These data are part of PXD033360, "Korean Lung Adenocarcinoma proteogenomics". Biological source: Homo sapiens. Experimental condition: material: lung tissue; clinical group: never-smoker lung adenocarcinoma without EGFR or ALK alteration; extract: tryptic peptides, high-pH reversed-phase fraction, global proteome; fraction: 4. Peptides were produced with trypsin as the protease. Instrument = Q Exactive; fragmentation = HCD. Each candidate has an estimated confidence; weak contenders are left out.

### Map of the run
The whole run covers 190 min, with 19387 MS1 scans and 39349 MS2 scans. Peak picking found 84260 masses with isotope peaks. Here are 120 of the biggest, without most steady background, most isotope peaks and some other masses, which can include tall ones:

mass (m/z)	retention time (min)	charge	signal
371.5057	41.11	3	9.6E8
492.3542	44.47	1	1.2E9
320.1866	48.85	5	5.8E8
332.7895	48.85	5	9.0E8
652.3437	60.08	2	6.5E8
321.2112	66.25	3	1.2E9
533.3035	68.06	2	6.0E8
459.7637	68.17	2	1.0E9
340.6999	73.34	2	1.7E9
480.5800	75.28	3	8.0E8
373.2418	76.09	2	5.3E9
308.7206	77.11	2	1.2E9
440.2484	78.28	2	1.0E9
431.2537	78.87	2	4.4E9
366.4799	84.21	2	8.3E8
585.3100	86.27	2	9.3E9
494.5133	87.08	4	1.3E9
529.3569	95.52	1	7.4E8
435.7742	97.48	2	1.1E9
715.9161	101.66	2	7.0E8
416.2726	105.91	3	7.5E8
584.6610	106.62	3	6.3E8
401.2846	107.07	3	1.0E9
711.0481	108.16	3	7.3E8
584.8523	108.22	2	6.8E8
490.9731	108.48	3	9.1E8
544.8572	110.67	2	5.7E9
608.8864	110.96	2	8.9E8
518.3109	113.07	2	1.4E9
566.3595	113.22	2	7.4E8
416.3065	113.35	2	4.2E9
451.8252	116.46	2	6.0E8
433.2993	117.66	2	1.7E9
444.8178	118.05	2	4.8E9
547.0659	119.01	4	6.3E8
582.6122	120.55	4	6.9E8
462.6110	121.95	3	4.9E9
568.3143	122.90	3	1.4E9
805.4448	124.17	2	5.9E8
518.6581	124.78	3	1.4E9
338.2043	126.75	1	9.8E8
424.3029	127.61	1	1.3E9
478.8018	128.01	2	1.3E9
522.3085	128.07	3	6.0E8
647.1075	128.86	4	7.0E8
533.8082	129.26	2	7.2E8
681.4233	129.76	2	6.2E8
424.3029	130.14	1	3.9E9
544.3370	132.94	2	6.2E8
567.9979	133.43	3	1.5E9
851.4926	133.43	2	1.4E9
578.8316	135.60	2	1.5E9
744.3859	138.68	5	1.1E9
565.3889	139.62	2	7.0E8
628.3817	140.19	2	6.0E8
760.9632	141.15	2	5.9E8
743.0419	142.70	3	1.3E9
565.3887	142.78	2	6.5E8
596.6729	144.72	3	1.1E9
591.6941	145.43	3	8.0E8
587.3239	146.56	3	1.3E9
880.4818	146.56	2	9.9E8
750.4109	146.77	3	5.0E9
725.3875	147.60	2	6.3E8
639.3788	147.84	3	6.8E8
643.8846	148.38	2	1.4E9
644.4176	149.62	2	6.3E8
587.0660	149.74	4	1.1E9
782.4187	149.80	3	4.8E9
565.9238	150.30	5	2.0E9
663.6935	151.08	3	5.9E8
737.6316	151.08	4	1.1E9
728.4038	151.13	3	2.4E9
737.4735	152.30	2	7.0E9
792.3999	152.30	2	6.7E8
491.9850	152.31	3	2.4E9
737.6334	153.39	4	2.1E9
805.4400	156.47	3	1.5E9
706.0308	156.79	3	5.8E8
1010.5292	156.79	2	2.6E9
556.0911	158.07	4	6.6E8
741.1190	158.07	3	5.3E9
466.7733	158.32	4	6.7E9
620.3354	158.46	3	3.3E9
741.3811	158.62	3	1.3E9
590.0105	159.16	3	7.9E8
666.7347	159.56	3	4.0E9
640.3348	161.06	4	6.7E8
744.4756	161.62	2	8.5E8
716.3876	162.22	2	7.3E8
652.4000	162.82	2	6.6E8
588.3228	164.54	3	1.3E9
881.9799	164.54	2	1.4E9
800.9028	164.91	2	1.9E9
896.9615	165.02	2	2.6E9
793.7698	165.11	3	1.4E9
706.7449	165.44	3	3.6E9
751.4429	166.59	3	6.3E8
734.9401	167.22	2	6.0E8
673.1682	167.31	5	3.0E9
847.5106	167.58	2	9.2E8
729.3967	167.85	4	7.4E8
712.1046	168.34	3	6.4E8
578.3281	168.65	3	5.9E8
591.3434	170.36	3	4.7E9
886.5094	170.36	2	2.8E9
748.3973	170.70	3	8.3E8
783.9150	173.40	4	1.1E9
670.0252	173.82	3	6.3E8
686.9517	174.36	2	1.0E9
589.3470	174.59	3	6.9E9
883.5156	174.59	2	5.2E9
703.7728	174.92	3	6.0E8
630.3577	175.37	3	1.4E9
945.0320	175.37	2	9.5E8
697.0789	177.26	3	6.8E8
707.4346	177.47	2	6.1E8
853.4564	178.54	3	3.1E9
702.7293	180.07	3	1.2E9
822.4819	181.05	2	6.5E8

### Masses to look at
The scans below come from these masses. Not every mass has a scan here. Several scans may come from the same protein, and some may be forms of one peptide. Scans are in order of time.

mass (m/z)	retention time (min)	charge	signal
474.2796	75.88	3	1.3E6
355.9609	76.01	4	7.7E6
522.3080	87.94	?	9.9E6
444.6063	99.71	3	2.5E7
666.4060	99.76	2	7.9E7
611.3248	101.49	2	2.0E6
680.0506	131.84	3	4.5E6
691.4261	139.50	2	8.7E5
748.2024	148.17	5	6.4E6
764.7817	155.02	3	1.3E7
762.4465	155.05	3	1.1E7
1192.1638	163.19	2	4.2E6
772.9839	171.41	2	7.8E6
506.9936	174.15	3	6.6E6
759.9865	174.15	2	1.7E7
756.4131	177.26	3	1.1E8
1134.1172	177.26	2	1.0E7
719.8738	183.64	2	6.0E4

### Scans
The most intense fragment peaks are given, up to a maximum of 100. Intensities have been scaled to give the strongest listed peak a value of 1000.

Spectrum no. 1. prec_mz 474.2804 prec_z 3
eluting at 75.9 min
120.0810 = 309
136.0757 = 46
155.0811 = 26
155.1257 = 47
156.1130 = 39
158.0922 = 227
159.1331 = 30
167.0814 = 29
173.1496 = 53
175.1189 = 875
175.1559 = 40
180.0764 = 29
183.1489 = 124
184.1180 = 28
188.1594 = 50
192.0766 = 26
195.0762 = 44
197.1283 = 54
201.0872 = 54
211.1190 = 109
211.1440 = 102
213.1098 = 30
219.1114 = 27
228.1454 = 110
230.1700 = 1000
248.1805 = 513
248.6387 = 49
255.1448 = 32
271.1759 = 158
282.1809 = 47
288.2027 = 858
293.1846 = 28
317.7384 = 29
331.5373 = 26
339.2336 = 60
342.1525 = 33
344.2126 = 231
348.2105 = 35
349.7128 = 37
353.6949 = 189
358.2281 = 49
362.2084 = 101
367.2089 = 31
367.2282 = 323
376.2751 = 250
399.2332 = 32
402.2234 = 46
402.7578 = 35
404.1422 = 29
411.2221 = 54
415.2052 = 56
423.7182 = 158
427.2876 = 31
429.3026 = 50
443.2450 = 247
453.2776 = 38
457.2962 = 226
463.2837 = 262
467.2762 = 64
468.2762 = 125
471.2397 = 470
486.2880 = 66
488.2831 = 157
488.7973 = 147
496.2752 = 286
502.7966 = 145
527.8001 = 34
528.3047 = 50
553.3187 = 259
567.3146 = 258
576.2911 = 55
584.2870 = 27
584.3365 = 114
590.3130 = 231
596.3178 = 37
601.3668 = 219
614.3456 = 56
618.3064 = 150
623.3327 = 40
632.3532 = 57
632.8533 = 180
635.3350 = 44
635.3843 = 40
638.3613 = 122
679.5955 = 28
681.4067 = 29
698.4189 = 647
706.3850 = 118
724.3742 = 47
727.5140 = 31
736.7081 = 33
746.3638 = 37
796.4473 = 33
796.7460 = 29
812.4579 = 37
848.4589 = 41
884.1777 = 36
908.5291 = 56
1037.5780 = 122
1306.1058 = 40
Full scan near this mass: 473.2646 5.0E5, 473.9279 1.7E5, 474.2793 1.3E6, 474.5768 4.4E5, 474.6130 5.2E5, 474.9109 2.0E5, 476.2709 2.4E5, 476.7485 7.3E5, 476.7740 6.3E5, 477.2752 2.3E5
What it could be:
- (tmt)-HEARPLAELR (near certain)
Peak identities: 158.0922 y1-NH3, 175.1189 y1, 183.1489 internal-PL-CO, 184.1180 b1++, 201.0872 internal-EA, 211.1440 internal-PL, 228.1454 internal-AR, 230.1700 whole tag, 248.6387 b2++, 271.1759 y2-NH3, 282.1809 internal-PLA, 288.2027 y2, 339.2336 a1, 349.7128 y6++, 353.6949 b4-NH3++, 362.2084 b4++, 367.2282 b1, 399.2332 y3-H2O, 402.2234 b5-NH3++, 411.2221 internal-PLAE, 463.2837 y8++, 467.2762 b6++, 468.2762 p-H2O+++, 488.2831 y4, 496.2752 b2, 502.7966 b7++, 527.8001 y9++, 584.3365 y5-NH3, 601.3668 y5, 698.4189 y6, 706.3850 b4-NH3, 908.5291 y8-NH3, 1037.5780 y9-NH3

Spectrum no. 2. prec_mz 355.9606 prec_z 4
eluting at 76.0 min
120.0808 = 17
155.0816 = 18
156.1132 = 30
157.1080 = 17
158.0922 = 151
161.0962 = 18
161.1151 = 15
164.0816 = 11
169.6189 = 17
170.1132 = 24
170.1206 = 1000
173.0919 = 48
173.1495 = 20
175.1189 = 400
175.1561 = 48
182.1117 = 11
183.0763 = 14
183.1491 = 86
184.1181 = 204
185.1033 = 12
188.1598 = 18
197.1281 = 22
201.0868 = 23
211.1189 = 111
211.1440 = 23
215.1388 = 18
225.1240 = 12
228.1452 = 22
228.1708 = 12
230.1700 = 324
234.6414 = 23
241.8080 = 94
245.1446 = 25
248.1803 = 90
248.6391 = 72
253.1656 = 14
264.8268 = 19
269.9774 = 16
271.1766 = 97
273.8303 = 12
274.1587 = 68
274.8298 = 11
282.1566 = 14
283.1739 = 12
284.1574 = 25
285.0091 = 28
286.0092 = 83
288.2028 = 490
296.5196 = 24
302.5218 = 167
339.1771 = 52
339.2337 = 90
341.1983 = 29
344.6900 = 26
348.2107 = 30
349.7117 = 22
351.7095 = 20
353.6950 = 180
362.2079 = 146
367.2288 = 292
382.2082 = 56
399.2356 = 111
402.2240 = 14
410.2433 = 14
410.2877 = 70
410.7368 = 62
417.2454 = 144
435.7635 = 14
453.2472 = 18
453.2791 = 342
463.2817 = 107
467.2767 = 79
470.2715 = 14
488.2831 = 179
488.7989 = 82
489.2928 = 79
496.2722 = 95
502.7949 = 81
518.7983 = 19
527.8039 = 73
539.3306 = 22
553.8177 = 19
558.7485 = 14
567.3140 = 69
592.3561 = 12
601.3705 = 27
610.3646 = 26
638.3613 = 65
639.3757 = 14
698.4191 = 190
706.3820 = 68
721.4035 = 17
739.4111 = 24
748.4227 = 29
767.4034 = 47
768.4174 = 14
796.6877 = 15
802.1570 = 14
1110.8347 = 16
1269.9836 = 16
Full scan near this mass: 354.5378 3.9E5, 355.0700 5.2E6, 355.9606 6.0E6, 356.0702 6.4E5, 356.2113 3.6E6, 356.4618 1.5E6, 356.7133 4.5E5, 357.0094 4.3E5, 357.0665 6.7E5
The same neutral mass as scan 1, at another charge and at about the same time. Shared peaks include scan 1's y1, y2, y4, y5, y6, y6++, y8++ and y9++.
What it could be:
- (tmt)-HEARPLAELR (near certain)
Peak identities: 157.1080 y1-H2O, 158.0922 y1-NH3, 173.0919 internal-EA-CO, 175.1189 y1, 183.0763 internal-EA-H2O, 183.1491 internal-PL-CO, 184.1181 b1++, 201.0868 internal-EA, 211.1440 internal-PL, 228.1452 internal-AR, 230.1700 whole tag, 241.8080 b4+++, 248.6391 b2++, 271.1766 y2-NH3, 274.1587 b5+++, 284.1574 b3++, 288.2028 y2, 339.2337 a1, 341.1983 y6-NH3++, 349.7117 y6++, 353.6950 b4-NH3++, 362.2079 b4++, 367.2288 b1, 399.2356 y3-H2O, 402.2240 b5-NH3++, 410.7368 b5++, 417.2454 y3, 463.2817 y8++, 467.2767 b6++, 470.2715 y4-H2O, 488.2831 y4, 496.2722 b2, 502.7949 b7++, 518.7983 y9-H2O++, 527.8039 y9++, 567.3140 b3, 601.3705 y5, 698.4191 y6, 706.3820 b4-NH3

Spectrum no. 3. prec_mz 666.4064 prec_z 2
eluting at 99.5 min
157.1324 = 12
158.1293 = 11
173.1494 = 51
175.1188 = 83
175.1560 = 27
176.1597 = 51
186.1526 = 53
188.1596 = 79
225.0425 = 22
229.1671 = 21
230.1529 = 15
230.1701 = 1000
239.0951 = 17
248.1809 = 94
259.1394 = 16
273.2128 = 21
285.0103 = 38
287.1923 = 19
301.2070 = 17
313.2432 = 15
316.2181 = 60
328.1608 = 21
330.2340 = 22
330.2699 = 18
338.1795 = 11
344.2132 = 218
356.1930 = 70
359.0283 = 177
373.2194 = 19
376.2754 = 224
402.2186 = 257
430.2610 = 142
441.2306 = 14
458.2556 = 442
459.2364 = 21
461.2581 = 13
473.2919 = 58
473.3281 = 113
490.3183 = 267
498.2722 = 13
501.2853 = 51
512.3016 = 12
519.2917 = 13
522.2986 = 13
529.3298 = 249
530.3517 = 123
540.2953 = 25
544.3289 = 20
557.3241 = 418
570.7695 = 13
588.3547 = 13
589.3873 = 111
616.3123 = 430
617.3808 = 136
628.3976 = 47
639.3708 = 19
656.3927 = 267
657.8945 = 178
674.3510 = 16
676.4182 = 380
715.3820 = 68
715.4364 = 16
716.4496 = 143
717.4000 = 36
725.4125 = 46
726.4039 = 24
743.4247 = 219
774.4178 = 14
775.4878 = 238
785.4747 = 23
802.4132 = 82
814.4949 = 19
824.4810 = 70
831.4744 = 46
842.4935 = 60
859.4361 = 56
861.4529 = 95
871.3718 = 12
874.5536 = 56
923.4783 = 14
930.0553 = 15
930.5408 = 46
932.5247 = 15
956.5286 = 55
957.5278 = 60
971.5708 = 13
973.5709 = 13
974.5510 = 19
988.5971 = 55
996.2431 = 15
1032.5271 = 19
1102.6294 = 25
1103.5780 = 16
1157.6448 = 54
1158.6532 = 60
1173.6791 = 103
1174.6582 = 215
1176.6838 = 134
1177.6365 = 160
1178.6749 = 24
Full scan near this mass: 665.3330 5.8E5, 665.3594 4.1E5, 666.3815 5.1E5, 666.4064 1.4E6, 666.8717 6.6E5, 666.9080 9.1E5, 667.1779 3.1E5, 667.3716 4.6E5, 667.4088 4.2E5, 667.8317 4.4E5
What it could be:
- (tmt)-NNVVSVNK(tmt) (near certain)
Peak identities: 230.1701 whole tag, 316.2181 a1, 344.2132 b1, 376.2754 y1, 430.2610 a2, 441.2306 b2-NH3, 458.2556 b2, 473.2919 y2-NH3, 490.3183 y2, 529.3298 a3, 540.2953 b3-NH3, 557.3241 b3, 589.3873 y3, 628.3976 a4, 639.3708 b4-NH3, 656.3927 b4, 657.8945 p-NH3++, 676.4182 y4, 725.4125 b5-H2O, 726.4039 b5-NH3, 743.4247 b5, 775.4878 y5, 814.4949 a6, 824.4810 b6-H2O, 842.4935 b6, 874.5536 y6, 956.5286 b7, 957.5278 b7 isotope, 971.5708 y7-NH3, 988.5971 y7

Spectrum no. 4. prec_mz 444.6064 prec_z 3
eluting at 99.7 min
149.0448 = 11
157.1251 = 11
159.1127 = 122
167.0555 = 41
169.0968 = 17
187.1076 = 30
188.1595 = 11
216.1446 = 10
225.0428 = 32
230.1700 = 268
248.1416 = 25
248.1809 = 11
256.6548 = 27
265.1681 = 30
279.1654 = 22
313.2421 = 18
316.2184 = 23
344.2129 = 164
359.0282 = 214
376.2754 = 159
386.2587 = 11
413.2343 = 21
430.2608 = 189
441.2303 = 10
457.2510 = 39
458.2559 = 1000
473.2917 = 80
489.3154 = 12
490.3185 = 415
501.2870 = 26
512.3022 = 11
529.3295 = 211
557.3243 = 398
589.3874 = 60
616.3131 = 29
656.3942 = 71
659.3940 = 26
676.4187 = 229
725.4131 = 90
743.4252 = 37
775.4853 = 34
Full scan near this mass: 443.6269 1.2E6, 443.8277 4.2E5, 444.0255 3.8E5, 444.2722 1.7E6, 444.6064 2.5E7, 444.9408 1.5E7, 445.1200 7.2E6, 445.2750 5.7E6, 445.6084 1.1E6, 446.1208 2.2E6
The same neutral mass as scan 3, at another charge and at about the same time. The peaks in common include that scan's b3, b4, b5, y1, y2, y3, y4 and y5.
What it could be:
- (tmt)-NNVVSVNK(tmt) (near certain)
Peak identities: 159.1127 internal-VS-CO, 169.0968 internal-VS-H2O, 187.1076 internal-VS, 230.1700 whole tag, 316.2184 a1, 344.2129 b1, 376.2754 y1, 430.2608 a2, 441.2303 b2-NH3, 458.2559 b2, 473.2917 y2-NH3, 490.3185 y2, 529.3295 a3, 557.3243 b3, 589.3874 y3, 656.3942 b4, 659.3940 y4-NH3, 676.4187 y4, 725.4131 b5-H2O, 743.4252 b5, 775.4853 y5

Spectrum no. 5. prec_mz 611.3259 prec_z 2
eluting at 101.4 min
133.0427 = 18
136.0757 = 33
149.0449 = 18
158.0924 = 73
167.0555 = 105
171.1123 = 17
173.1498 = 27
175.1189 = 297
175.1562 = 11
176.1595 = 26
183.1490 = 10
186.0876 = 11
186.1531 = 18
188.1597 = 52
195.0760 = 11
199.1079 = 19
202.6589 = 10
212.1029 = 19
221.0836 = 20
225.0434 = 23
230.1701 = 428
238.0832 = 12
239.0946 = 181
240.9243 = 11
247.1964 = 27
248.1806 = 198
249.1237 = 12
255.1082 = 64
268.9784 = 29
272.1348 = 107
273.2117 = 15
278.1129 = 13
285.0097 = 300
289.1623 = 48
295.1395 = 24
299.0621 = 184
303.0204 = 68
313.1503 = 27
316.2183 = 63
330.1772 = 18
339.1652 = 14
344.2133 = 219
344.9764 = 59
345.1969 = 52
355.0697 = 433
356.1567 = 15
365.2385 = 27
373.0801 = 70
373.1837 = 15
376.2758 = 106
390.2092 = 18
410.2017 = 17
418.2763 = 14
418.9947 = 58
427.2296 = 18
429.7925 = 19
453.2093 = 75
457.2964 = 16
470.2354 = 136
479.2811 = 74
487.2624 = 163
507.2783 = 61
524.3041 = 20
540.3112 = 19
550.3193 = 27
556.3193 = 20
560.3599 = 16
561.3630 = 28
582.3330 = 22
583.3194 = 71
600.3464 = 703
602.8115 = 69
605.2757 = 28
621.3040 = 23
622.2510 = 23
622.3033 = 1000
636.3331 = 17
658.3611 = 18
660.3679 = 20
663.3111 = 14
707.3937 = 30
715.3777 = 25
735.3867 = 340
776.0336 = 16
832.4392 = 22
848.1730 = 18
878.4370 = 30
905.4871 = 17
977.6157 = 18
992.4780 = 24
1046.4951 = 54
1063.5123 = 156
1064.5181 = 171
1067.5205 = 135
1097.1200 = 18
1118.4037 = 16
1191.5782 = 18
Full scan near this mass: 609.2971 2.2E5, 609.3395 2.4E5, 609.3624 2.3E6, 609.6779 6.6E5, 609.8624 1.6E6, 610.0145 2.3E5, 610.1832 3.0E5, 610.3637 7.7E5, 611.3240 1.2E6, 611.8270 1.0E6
What it could be:
- (tmt)-NYDLPTNR (near certain)
Peak identities: 136.0757 imm(Y), 158.0924 y1-NH3, 171.1123 internal-PT-CO, 175.1189 y1, 199.1079 internal-PT, 230.1701 whole tag, 272.1348 y2-NH3, 289.1623 y2, 295.1395 internal-PTN-H2O, 313.1503 internal-PTN, 316.2183 a1, 344.2133 b1, 373.1837 y3-NH3, 390.2092 y3, 470.2354 y4-NH3, 479.2811 a2, 487.2624 y4, 507.2783 b2, 582.3330 y5-H2O, 583.3194 y5-NH3, 600.3464 y5, 602.8115 p-NH3++, 605.2757 b3-NH3, 622.3033 b3, 707.3937 a4, 715.3777 y6, 735.3867 b4, 832.4392 b5, 878.4370 y7

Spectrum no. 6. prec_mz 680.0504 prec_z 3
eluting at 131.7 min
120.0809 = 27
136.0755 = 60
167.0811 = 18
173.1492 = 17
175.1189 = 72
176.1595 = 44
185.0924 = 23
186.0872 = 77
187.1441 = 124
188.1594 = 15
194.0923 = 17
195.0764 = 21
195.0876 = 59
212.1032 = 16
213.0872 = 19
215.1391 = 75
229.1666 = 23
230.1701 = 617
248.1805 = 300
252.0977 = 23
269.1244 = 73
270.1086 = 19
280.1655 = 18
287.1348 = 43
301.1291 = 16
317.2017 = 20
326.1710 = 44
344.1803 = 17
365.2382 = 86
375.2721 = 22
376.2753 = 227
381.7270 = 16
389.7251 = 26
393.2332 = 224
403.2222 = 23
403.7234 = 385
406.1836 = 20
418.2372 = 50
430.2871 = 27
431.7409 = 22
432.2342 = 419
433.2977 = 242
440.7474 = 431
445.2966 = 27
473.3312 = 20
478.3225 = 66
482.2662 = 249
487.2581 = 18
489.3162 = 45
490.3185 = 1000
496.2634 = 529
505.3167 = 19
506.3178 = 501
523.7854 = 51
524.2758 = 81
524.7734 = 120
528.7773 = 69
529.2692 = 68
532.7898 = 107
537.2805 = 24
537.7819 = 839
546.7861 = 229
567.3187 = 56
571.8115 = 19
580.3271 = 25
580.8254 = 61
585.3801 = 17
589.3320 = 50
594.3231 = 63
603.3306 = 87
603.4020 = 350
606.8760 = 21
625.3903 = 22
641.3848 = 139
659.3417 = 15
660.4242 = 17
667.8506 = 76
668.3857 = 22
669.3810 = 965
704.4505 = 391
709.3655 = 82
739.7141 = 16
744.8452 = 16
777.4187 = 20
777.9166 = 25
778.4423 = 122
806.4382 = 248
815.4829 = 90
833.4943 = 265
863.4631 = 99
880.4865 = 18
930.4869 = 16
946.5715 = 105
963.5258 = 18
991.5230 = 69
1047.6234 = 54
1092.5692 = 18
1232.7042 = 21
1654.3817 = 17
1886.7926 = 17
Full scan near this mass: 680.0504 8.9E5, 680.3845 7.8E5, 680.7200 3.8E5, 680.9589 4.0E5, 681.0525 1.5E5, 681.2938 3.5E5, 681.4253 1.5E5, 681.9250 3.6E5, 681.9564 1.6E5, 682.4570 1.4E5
What it could be:
- (tmt)-YLYHGQTLETLGGK(tmt) (near certain)
Peak identities: 136.0755 imm(Y), 186.0872 internal-GQ, 187.1441 internal-TL-CO, 195.0876 internal-HG, 215.1391 internal-TL, 230.1701 whole tag, 269.1244 internal-GQT-H2O, 287.1348 internal-GQT, 301.1291 internal-YH, 326.1710 internal-TLE-H2O, 344.1803 internal-TLE, 365.2382 a1, 376.2753 y1, 393.2332 b1, 403.7234 b4++, 432.2342 b5++, 433.2977 y2, 478.3225 a2, 487.2581 b6-H2O++, 490.3185 y3, 496.2634 b6++, 506.3178 b2, 537.7819 b7-H2O++, 546.7861 b7++, 594.3231 b8-H2O++, 603.3306 b8++, 603.4020 y4, 641.3848 a3, 659.3417 b9-NH3++, 667.8506 b9++, 669.3810 b3, 704.4505 y5, 709.3655 b10-H2O++, 778.4423 a4, 806.4382 b4, 815.4829 y6-H2O, 833.4943 y6, 863.4631 b5, 946.5715 y7, 963.5258 a6, 991.5230 b6, 1047.6234 y8, 1092.5692 b7, 1232.7042 y10

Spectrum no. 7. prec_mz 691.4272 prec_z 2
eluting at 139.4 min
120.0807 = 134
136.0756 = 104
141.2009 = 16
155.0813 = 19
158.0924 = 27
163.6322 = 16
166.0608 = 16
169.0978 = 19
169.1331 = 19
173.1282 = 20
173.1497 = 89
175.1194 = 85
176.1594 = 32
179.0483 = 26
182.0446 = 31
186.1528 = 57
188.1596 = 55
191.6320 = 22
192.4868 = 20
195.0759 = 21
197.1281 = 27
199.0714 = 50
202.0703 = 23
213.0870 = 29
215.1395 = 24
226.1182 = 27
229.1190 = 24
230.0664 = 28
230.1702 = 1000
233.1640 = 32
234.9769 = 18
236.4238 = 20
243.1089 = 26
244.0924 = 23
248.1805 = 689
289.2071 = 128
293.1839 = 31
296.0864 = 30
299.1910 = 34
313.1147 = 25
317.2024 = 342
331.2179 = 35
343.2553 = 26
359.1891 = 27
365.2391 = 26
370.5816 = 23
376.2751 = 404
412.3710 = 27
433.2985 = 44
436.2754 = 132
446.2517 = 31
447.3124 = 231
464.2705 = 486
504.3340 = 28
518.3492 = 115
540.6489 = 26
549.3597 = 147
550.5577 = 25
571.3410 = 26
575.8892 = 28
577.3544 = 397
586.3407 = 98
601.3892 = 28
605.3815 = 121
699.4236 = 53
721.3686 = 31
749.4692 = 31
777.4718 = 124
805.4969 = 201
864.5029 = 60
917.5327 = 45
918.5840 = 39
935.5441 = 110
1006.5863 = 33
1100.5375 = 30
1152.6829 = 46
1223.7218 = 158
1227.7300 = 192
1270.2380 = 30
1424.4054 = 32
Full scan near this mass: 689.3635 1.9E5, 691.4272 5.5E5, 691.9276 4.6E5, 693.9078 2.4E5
What it could be:
- (tmt)-SFILSSAAK(tmt) (near certain)
Peak identities: 120.0807 imm(F), 230.1702 whole tag, 289.2071 a1, 317.2024 b1, 376.2751 y1, 436.2754 a2, 447.3124 y2, 464.2705 b2, 518.3492 y3, 549.3597 a3, 577.3544 b3, 605.3815 y4, 777.4718 b5, 805.4969 y6, 864.5029 b6, 917.5327 b7-H2O, 918.5840 y7, 935.5441 b7, 1006.5863 b8

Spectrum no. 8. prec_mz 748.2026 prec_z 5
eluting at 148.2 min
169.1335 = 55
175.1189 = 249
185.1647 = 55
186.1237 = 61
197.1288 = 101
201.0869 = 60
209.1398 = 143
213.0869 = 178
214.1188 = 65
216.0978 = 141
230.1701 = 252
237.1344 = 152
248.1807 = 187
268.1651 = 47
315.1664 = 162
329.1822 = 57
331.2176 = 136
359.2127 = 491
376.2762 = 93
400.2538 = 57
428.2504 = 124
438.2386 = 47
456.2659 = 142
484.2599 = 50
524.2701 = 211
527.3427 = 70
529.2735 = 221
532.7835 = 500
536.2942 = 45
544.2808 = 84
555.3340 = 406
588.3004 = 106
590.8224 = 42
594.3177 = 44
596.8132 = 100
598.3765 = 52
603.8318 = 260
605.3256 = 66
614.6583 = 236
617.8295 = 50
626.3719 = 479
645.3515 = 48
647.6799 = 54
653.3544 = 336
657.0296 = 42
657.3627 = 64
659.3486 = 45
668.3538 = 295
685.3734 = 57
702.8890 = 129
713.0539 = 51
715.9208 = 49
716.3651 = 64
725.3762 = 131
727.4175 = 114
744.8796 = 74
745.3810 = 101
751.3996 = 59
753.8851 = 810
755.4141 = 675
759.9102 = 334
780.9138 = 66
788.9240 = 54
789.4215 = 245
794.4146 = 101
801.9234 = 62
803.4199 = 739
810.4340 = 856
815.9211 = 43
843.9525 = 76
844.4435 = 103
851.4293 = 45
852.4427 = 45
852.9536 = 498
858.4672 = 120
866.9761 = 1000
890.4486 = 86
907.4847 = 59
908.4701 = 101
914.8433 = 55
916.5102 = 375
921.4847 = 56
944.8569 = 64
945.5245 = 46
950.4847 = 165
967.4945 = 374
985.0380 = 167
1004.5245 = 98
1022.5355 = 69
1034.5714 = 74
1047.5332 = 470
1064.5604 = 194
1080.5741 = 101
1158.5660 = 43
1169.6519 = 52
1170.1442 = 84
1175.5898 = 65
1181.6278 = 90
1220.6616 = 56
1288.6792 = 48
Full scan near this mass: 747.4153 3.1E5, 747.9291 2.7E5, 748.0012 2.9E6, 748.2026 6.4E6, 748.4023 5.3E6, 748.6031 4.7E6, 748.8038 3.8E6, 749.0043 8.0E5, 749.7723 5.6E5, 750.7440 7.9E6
What it could be:
- (tmt)-EPVAEPDIM(ox)ATNGVVHVITNVLQPPANRPQER (very likely)
Peak identities: 169.1335 internal-PV-CO, 175.1189 y1, 186.1237 internal-NV-CO, 197.1288 internal-PV, 201.0869 internal-AE, 209.1398 internal-VH-CO, 213.0869 internal-PD, 214.1188 internal-NV, 216.0978 internal-TN, 230.1701 whole tag, 237.1344 internal-VH, 268.1651 internal-PVA, 315.1664 internal-TNV, 329.1822 internal-ITN, 331.2176 a1, 359.2127 b1, 428.2504 internal-VITN, 456.2659 b2, 484.2599 y8++, 524.2701 y9-NH3++, 527.3427 a3, 529.2735 y4, 532.7835 y9++, 536.2942 internal-PPANR, 555.3340 b3, 588.3004 y10-NH3++, 596.8132 y10++, 598.3765 a4, 626.3719 b4, 653.3544 y11++, 657.0296 y17+++, 657.3627 y17+++ isotope, 668.3538 y5-NH3, 685.3734 y5, 702.8890 y12++, 727.4175 a5, 751.3996 y13-NH3++, 755.4141 b5, 759.9102 y13++, 801.9234 y14-NH3++, 810.4340 y14++, 852.4427 y7-H2O, 858.4672 y15-NH3++, 866.9761 y15++, 916.5102 y16++, 950.4847 y8-NH3, 967.4945 b7, 985.0380 y17++, 1034.5714 y18++, 1047.5332 y9-NH3, 1064.5604 y9, 1080.5741 b8, 1175.5898 y10-NH3, 1288.6792 y11-NH3

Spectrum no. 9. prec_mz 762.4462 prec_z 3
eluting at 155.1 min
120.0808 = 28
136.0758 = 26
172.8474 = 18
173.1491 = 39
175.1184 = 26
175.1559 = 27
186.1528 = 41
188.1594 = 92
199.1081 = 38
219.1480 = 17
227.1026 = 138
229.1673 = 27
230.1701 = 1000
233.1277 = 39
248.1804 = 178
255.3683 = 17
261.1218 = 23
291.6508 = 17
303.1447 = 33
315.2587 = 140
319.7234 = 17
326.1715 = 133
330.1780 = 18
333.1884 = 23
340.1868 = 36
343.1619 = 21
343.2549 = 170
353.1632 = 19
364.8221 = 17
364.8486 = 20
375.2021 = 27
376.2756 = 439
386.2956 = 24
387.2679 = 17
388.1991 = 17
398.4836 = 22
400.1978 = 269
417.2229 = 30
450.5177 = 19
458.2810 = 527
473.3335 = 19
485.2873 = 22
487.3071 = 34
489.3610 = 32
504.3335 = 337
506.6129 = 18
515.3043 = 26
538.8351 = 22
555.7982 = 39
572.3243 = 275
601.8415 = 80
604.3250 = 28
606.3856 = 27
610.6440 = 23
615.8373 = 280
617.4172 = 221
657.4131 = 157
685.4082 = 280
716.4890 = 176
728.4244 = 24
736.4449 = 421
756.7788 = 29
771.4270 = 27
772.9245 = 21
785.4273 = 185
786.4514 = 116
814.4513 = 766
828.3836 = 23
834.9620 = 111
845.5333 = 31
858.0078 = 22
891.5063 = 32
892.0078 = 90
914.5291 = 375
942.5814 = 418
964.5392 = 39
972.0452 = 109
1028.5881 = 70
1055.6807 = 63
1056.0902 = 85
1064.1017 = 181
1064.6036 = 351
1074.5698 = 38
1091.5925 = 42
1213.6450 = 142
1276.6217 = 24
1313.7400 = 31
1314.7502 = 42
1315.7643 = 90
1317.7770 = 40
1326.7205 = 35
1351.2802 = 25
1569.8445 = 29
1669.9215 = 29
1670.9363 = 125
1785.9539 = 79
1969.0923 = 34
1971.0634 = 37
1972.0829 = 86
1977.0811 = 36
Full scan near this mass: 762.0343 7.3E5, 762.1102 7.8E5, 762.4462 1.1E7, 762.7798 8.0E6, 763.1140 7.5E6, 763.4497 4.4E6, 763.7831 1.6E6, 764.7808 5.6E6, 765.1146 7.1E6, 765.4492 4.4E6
What it could be:
- (tmt)-LDGGIEPYRLPEVIQK(tmt) (near certain)
Peak identities: 136.0758 imm(Y), 199.1081 internal-EP-CO, 227.1026 internal-EP, 230.1701 whole tag, 233.1277 internal-PY-CO, 261.1218 internal-PY, 315.2587 a1, 326.1715 internal-PEV, 340.1868 internal-IEP, 343.1619 internal-DGGI, 343.2549 b1, 376.2756 y1, 417.2229 internal-PYR, 458.2810 b2, 487.3071 a3, 504.3335 y2, 515.3043 b3, 572.3243 b4, 606.3856 y8++, 615.8373 b9++, 617.4172 y3, 657.4131 a5, 685.4082 b5, 716.4890 y4, 736.4449 y10++, 756.7788 p-NH3+++, 785.4273 b12++, 786.4514 a6, 814.4513 b6, 834.9620 b13++, 845.5333 y5, 891.5063 b14++, 914.5291 y14++, 942.5814 y6, 972.0452 y15++, 1074.5698 b8, 1213.6450 b9-NH3, 1326.7205 b10-NH3, 1569.8445 b12

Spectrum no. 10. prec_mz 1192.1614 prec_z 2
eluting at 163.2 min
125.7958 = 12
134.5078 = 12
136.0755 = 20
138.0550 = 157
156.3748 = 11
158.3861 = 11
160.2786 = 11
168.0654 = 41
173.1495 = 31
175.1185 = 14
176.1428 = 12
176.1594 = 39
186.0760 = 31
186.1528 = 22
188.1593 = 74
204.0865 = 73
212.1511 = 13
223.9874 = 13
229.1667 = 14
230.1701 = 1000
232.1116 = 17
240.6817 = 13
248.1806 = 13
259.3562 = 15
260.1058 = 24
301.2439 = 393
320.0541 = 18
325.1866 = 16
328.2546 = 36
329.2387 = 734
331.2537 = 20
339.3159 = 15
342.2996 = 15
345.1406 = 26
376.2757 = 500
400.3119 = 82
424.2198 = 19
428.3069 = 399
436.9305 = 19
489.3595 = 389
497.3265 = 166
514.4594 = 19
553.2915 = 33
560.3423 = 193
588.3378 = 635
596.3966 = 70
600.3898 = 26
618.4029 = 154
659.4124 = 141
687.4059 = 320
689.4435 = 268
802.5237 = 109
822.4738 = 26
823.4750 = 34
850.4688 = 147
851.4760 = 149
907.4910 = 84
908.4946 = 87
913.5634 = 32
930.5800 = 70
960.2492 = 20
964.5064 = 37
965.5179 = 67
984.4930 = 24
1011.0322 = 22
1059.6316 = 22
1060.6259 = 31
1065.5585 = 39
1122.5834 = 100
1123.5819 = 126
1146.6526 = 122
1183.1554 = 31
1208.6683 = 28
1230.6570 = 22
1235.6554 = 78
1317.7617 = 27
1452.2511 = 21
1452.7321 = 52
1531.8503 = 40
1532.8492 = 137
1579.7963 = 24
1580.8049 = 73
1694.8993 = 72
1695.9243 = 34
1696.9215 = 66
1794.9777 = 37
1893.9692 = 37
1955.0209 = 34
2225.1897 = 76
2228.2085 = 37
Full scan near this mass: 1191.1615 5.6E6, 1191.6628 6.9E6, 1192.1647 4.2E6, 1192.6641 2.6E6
What it could be:
- (tmt)-VVC(cam)VYGGTGISEQIAELK(tmt) isolated at M+2 (near certain)
Peak identities: 136.0755 imm(Y), 230.1701 whole tag, 232.1116 internal-VC(cam)-CO, 260.1058 internal-VC(cam), 301.2439 a1, 329.2387 b1, 345.1406 internal-SEQ, 376.2757 y1, 400.3119 a2, 428.3069 b2, 489.3595 y2, 560.3423 a3, 588.3378 b3, 600.3898 y3-H2O, 618.4029 y3, 659.4124 a4, 687.4059 b4, 689.4435 y4, 802.5237 y5, 822.4738 a5, 823.4750 a5 isotope, 850.4688 b5, 851.4760 b5 isotope, 907.4910 b6, 908.4946 b6 isotope, 913.5634 y6-NH3, 930.5800 y6, 964.5064 b7, 965.5179 b7 isotope, 1059.6316 y7, 1060.6259 y7 isotope, 1065.5585 b8, 1122.5834 b9, 1123.5819 b9 isotope, 1146.6526 y8, 1235.6554 b10, 1531.8503 y13, 1532.8492 y13 isotope, 1579.7963 b13, 1580.8049 b13 isotope

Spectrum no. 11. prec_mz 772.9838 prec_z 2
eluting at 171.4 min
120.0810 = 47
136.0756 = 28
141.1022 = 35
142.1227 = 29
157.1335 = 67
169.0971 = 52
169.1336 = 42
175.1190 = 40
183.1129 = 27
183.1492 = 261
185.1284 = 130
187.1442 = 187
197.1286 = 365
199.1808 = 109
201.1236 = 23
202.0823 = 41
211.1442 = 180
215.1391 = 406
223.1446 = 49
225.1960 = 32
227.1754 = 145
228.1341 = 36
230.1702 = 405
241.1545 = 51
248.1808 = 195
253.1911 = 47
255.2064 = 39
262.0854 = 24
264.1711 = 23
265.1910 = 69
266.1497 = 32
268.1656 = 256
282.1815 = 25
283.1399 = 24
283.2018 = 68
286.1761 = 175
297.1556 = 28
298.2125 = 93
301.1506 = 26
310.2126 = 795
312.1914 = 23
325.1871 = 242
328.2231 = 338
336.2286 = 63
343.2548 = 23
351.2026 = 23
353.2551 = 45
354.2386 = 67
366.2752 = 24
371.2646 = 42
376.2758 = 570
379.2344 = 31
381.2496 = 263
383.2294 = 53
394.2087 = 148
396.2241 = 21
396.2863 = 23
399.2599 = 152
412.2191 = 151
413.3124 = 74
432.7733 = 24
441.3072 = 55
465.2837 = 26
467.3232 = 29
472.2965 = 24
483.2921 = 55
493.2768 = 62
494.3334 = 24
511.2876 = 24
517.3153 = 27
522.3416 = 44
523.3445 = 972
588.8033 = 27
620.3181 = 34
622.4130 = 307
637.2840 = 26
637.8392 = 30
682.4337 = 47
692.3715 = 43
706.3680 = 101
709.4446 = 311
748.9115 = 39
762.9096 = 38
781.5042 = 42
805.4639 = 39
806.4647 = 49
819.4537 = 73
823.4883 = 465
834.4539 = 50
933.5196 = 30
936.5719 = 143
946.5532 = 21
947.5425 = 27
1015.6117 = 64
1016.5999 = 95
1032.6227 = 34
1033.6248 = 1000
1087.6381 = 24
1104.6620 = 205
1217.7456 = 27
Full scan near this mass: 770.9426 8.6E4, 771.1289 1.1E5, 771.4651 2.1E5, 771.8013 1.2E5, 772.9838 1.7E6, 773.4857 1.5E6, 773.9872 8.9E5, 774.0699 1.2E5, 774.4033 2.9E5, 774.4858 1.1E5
What it could be:
- LTLLAPLNSVFK(tmt) (near certain)
Peak identities: 120.0810 imm(F), 141.1022 internal-AP-CO, 157.1335 internal-LA-CO, 169.0971 internal-AP, 183.1492 internal-PL-CO, 185.1284 internal-LA, 187.1442 a2, 197.1286 b2-H2O, 199.1808 internal-LL-CO, 202.0823 internal-NS, 211.1442 internal-PL, 215.1391 b2, 227.1754 internal-LL, 228.1341 internal-LN, 230.1702 whole tag, 282.1815 internal-LAP, 283.1399 internal-NSV-H2O, 298.2125 internal-LLA, 301.1506 internal-NSV, 310.2126 b3-H2O, 325.1871 internal-PLN, 328.2231 b3, 376.2758 y1, 396.2241 internal-APLN, 399.2599 internal-TLLA, 412.2191 internal-PLNS, 413.3124 a4, 441.3072 b4, 494.3334 b5-H2O, 511.2876 internal-PLNSV, 517.3153 y7++, 523.3445 y2, 622.4130 y3, 709.4446 y4, 806.4647 y5-NH3, 823.4883 y5, 936.5719 y6, 1015.6117 y7-H2O, 1016.5999 y7-NH3, 1033.6248 y7, 1087.6381 y8-NH3, 1104.6620 y8, 1217.7456 y9

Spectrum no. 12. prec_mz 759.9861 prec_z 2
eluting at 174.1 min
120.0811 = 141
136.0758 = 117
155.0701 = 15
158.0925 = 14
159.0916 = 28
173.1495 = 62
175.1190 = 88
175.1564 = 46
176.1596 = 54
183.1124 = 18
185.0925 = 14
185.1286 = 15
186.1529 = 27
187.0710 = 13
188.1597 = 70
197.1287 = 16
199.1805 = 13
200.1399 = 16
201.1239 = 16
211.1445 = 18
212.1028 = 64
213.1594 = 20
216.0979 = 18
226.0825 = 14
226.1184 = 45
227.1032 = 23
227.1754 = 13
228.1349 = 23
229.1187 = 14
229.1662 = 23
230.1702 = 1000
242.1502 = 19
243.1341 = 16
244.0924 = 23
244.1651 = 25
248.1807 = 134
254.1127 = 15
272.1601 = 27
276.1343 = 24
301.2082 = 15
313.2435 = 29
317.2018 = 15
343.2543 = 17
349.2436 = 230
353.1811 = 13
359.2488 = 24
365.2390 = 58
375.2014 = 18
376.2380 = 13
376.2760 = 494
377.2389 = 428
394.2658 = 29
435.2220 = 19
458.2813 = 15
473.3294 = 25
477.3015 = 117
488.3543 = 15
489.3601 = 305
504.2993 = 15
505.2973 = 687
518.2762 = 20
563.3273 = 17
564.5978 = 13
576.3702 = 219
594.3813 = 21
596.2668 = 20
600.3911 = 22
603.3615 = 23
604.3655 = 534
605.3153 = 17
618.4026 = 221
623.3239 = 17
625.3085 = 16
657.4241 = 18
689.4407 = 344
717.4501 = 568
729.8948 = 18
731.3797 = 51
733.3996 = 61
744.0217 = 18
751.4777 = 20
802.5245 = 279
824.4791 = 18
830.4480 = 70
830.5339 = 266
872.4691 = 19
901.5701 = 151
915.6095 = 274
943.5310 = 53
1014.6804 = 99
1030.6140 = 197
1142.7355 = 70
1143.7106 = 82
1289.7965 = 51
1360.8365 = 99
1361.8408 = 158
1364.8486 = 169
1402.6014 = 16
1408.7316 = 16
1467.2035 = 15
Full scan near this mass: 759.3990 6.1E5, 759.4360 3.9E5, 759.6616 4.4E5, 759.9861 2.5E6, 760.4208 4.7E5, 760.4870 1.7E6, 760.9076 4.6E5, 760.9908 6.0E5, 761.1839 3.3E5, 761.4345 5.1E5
What it could be:
- (tmt)-FQVLLAELK(tmt) (near certain)
Peak identities: 120.0811 imm(F), 185.1286 internal-LA, 199.1805 internal-LL-CO, 200.1399 internal-QV-CO, 213.1594 internal-VL, 227.1754 internal-LL, 228.1349 internal-QV, 230.1702 whole tag, 243.1341 internal-EL, 349.2436 a1, 359.2488 y1-NH3, 376.2760 y1, 377.2389 b1, 477.3015 a2, 489.3601 y2, 505.2973 b2, 576.3702 a3, 600.3911 y3-H2O, 604.3655 b3, 618.4026 y3, 689.4407 y4, 717.4501 b4, 751.4777 p-NH3++, 802.5245 y5, 830.5339 b5, 901.5701 b6, 915.6095 y6, 1014.6804 y7, 1030.6140 b7, 1142.7355 y8

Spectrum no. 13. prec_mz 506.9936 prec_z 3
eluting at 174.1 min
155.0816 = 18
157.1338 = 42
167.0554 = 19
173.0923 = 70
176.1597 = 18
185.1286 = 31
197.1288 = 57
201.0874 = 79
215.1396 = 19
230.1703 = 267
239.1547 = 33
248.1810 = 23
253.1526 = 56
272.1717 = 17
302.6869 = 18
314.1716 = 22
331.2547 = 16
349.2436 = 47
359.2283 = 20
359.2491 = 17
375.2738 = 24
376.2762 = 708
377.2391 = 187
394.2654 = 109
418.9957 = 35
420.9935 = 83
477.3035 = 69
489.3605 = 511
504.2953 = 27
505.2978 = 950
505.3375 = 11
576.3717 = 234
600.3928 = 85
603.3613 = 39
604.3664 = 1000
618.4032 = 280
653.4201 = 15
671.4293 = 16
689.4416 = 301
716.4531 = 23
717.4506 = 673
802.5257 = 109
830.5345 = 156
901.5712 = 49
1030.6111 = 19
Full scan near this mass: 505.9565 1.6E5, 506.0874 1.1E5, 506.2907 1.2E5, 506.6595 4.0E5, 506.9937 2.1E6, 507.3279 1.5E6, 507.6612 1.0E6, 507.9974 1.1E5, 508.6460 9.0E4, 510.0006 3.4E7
Same neutral mass as scan 12, at another charge and at about the same time. Shared peaks include scan 12's b5, b6, b7, y1, y2, y3, y4 and y5.
What it could be:
- (tmt)-FQVLLAELK(tmt) (near certain)
Peak identities: 157.1338 internal-LA-CO, 173.0923 internal-AE-CO, 185.1286 internal-LA, 201.0874 internal-AE, 230.1703 whole tag, 314.1716 internal-LAE, 349.2436 a1, 359.2491 y1-NH3, 376.2762 y1, 377.2391 b1, 477.3035 a2, 489.3605 y2, 505.2978 b2, 576.3717 a3, 600.3928 y3-H2O, 604.3664 b3, 618.4032 y3, 671.4293 y4-H2O, 689.4416 y4, 717.4506 b4, 802.5257 y5, 830.5345 b5, 901.5712 b6, 1030.6111 b7

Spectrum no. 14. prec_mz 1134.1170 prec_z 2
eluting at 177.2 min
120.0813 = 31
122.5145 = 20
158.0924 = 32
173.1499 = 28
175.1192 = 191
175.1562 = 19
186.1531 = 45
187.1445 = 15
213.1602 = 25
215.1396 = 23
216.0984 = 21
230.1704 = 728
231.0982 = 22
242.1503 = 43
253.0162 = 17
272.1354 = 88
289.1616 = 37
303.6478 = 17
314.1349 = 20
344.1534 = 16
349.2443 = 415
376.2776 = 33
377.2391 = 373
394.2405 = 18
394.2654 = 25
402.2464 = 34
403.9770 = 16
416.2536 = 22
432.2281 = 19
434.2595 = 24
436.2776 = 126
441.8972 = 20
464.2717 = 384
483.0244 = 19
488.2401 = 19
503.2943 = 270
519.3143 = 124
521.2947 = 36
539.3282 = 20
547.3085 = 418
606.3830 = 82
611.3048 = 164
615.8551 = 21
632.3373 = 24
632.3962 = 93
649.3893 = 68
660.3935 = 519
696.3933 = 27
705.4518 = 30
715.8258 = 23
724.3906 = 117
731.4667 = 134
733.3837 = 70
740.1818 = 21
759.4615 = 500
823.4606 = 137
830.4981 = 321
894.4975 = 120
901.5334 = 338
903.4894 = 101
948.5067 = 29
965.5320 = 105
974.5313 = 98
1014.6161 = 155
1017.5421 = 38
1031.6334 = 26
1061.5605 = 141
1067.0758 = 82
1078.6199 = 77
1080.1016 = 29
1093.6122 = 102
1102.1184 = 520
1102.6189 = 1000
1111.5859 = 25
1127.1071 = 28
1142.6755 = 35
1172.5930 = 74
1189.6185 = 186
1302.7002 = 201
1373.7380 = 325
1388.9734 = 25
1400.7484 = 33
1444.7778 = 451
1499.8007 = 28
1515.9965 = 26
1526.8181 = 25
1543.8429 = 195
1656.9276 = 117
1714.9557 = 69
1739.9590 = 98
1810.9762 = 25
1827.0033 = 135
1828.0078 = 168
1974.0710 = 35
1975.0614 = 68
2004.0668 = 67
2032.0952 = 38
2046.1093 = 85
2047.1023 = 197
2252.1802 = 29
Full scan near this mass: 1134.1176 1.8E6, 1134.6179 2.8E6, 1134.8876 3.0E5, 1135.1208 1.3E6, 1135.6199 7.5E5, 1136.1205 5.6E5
What it could be:
- (tmt)-FSM(ox)LVAAIQSAGLTETLNR (near certain)
Peak identities: 120.0813 imm(F), 158.0924 y1-NH3, 175.1192 y1, 216.0984 internal-SAG, 230.1704 whole tag, 242.1503 internal-VAA, 272.1354 y2-NH3, 289.1616 y2, 349.2443 a1, 377.2391 b1, 402.2464 y3, 436.2776 a2, 464.2717 b2, 503.2943 y4, 547.3085 b3-CH4SO, 611.3048 b3, 632.3373 y5, 660.3935 b4-CH4SO, 696.3933 a4, 724.3906 b4, 733.3837 y6, 759.4615 b5-CH4SO, 823.4606 b5, 830.4981 b6-CH4SO, 894.4975 b6, 901.5334 b7-CH4SO, 903.4894 y8, 965.5320 b7, 974.5313 y9, 1014.6161 b8-CH4SO, 1061.5605 y10, 1078.6199 b8, 1102.1184 p-CH4SO++, 1102.6189 p-CH4SO++ isotope, 1142.6755 b9-CH4SO, 1172.5930 y11-NH3, 1189.6185 y11, 1302.7002 y12, 1373.7380 y13, 1444.7778 y14, 1526.8181 y15-NH3, 1543.8429 y15, 1656.9276 y16, 1739.9590 y17-CH4SO, 1827.0033 y18-CH4SO, 1828.0078 y18-CH4SO isotope

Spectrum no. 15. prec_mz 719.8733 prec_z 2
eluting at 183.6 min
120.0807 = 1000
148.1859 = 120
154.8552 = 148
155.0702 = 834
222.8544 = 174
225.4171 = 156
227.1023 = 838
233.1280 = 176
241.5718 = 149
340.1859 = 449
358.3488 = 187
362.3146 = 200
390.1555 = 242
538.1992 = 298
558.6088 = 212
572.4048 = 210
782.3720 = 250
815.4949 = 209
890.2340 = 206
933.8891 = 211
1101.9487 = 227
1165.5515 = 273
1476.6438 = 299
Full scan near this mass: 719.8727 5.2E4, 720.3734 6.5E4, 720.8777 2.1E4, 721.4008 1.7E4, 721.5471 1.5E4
What it could be: none found

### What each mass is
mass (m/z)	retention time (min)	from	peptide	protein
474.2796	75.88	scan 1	(tmt)-HEARPLAELR	PML
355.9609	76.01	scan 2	(tmt)-HEARPLAELR	PML
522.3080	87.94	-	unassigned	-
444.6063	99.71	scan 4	(tmt)-NNVVSVNK(tmt)	TGFBI
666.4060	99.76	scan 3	(tmt)-NNVVSVNK(tmt)	TGFBI
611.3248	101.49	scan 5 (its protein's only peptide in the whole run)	(tmt)-NYDLPTNR	EIF4A2 (or a close relative) (rests on one peptide)
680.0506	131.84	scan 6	(tmt)-YLYHGQTLETLGGK(tmt)	TGFBI
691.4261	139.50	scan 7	(tmt)-SFILSSAAK(tmt)	COMMD4
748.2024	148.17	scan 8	(tmt)-EPVAEPDIM(ox)ATNGVVHVITNVLQPPANRPQER	TGFBI
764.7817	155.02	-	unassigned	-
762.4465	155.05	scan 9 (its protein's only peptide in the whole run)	(tmt)-LDGGIEPYRLPEVIQK(tmt)	RCOR1 (rests on one peptide)
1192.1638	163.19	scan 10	(tmt)-VVC(cam)VYGGTGISEQIAELK(tmt) isolated at M+2	DDX46
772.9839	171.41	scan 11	LTLLAPLNSVFK(tmt)	TGFBI
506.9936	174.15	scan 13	(tmt)-FQVLLAELK(tmt)	COMMD4
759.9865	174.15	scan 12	(tmt)-FQVLLAELK(tmt)	COMMD4
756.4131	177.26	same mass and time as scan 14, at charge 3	(tmt)-FSM(ox)LVAAIQSAGLTETLNR	TGFBI
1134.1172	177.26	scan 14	(tmt)-FSM(ox)LVAAIQSAGLTETLNR	TGFBI
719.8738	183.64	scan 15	unassigned	-

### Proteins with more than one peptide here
- Scans 3, 4, 6, 8, 11 and 14: 5 peptides of Transforming growth factor-beta-induced protein ig-h3 (TGFBI, Q15582). These scans cover residues 410-421, 448-461, 515-533 and 603-642 of its 683 residues.
- Scans 7, 12 and 13: 2 peptides of COMM domain-containing protein 4 (COMMD4, Q9H0A8). These scans cover residues 73-81 and 181-189 of its 199 residues.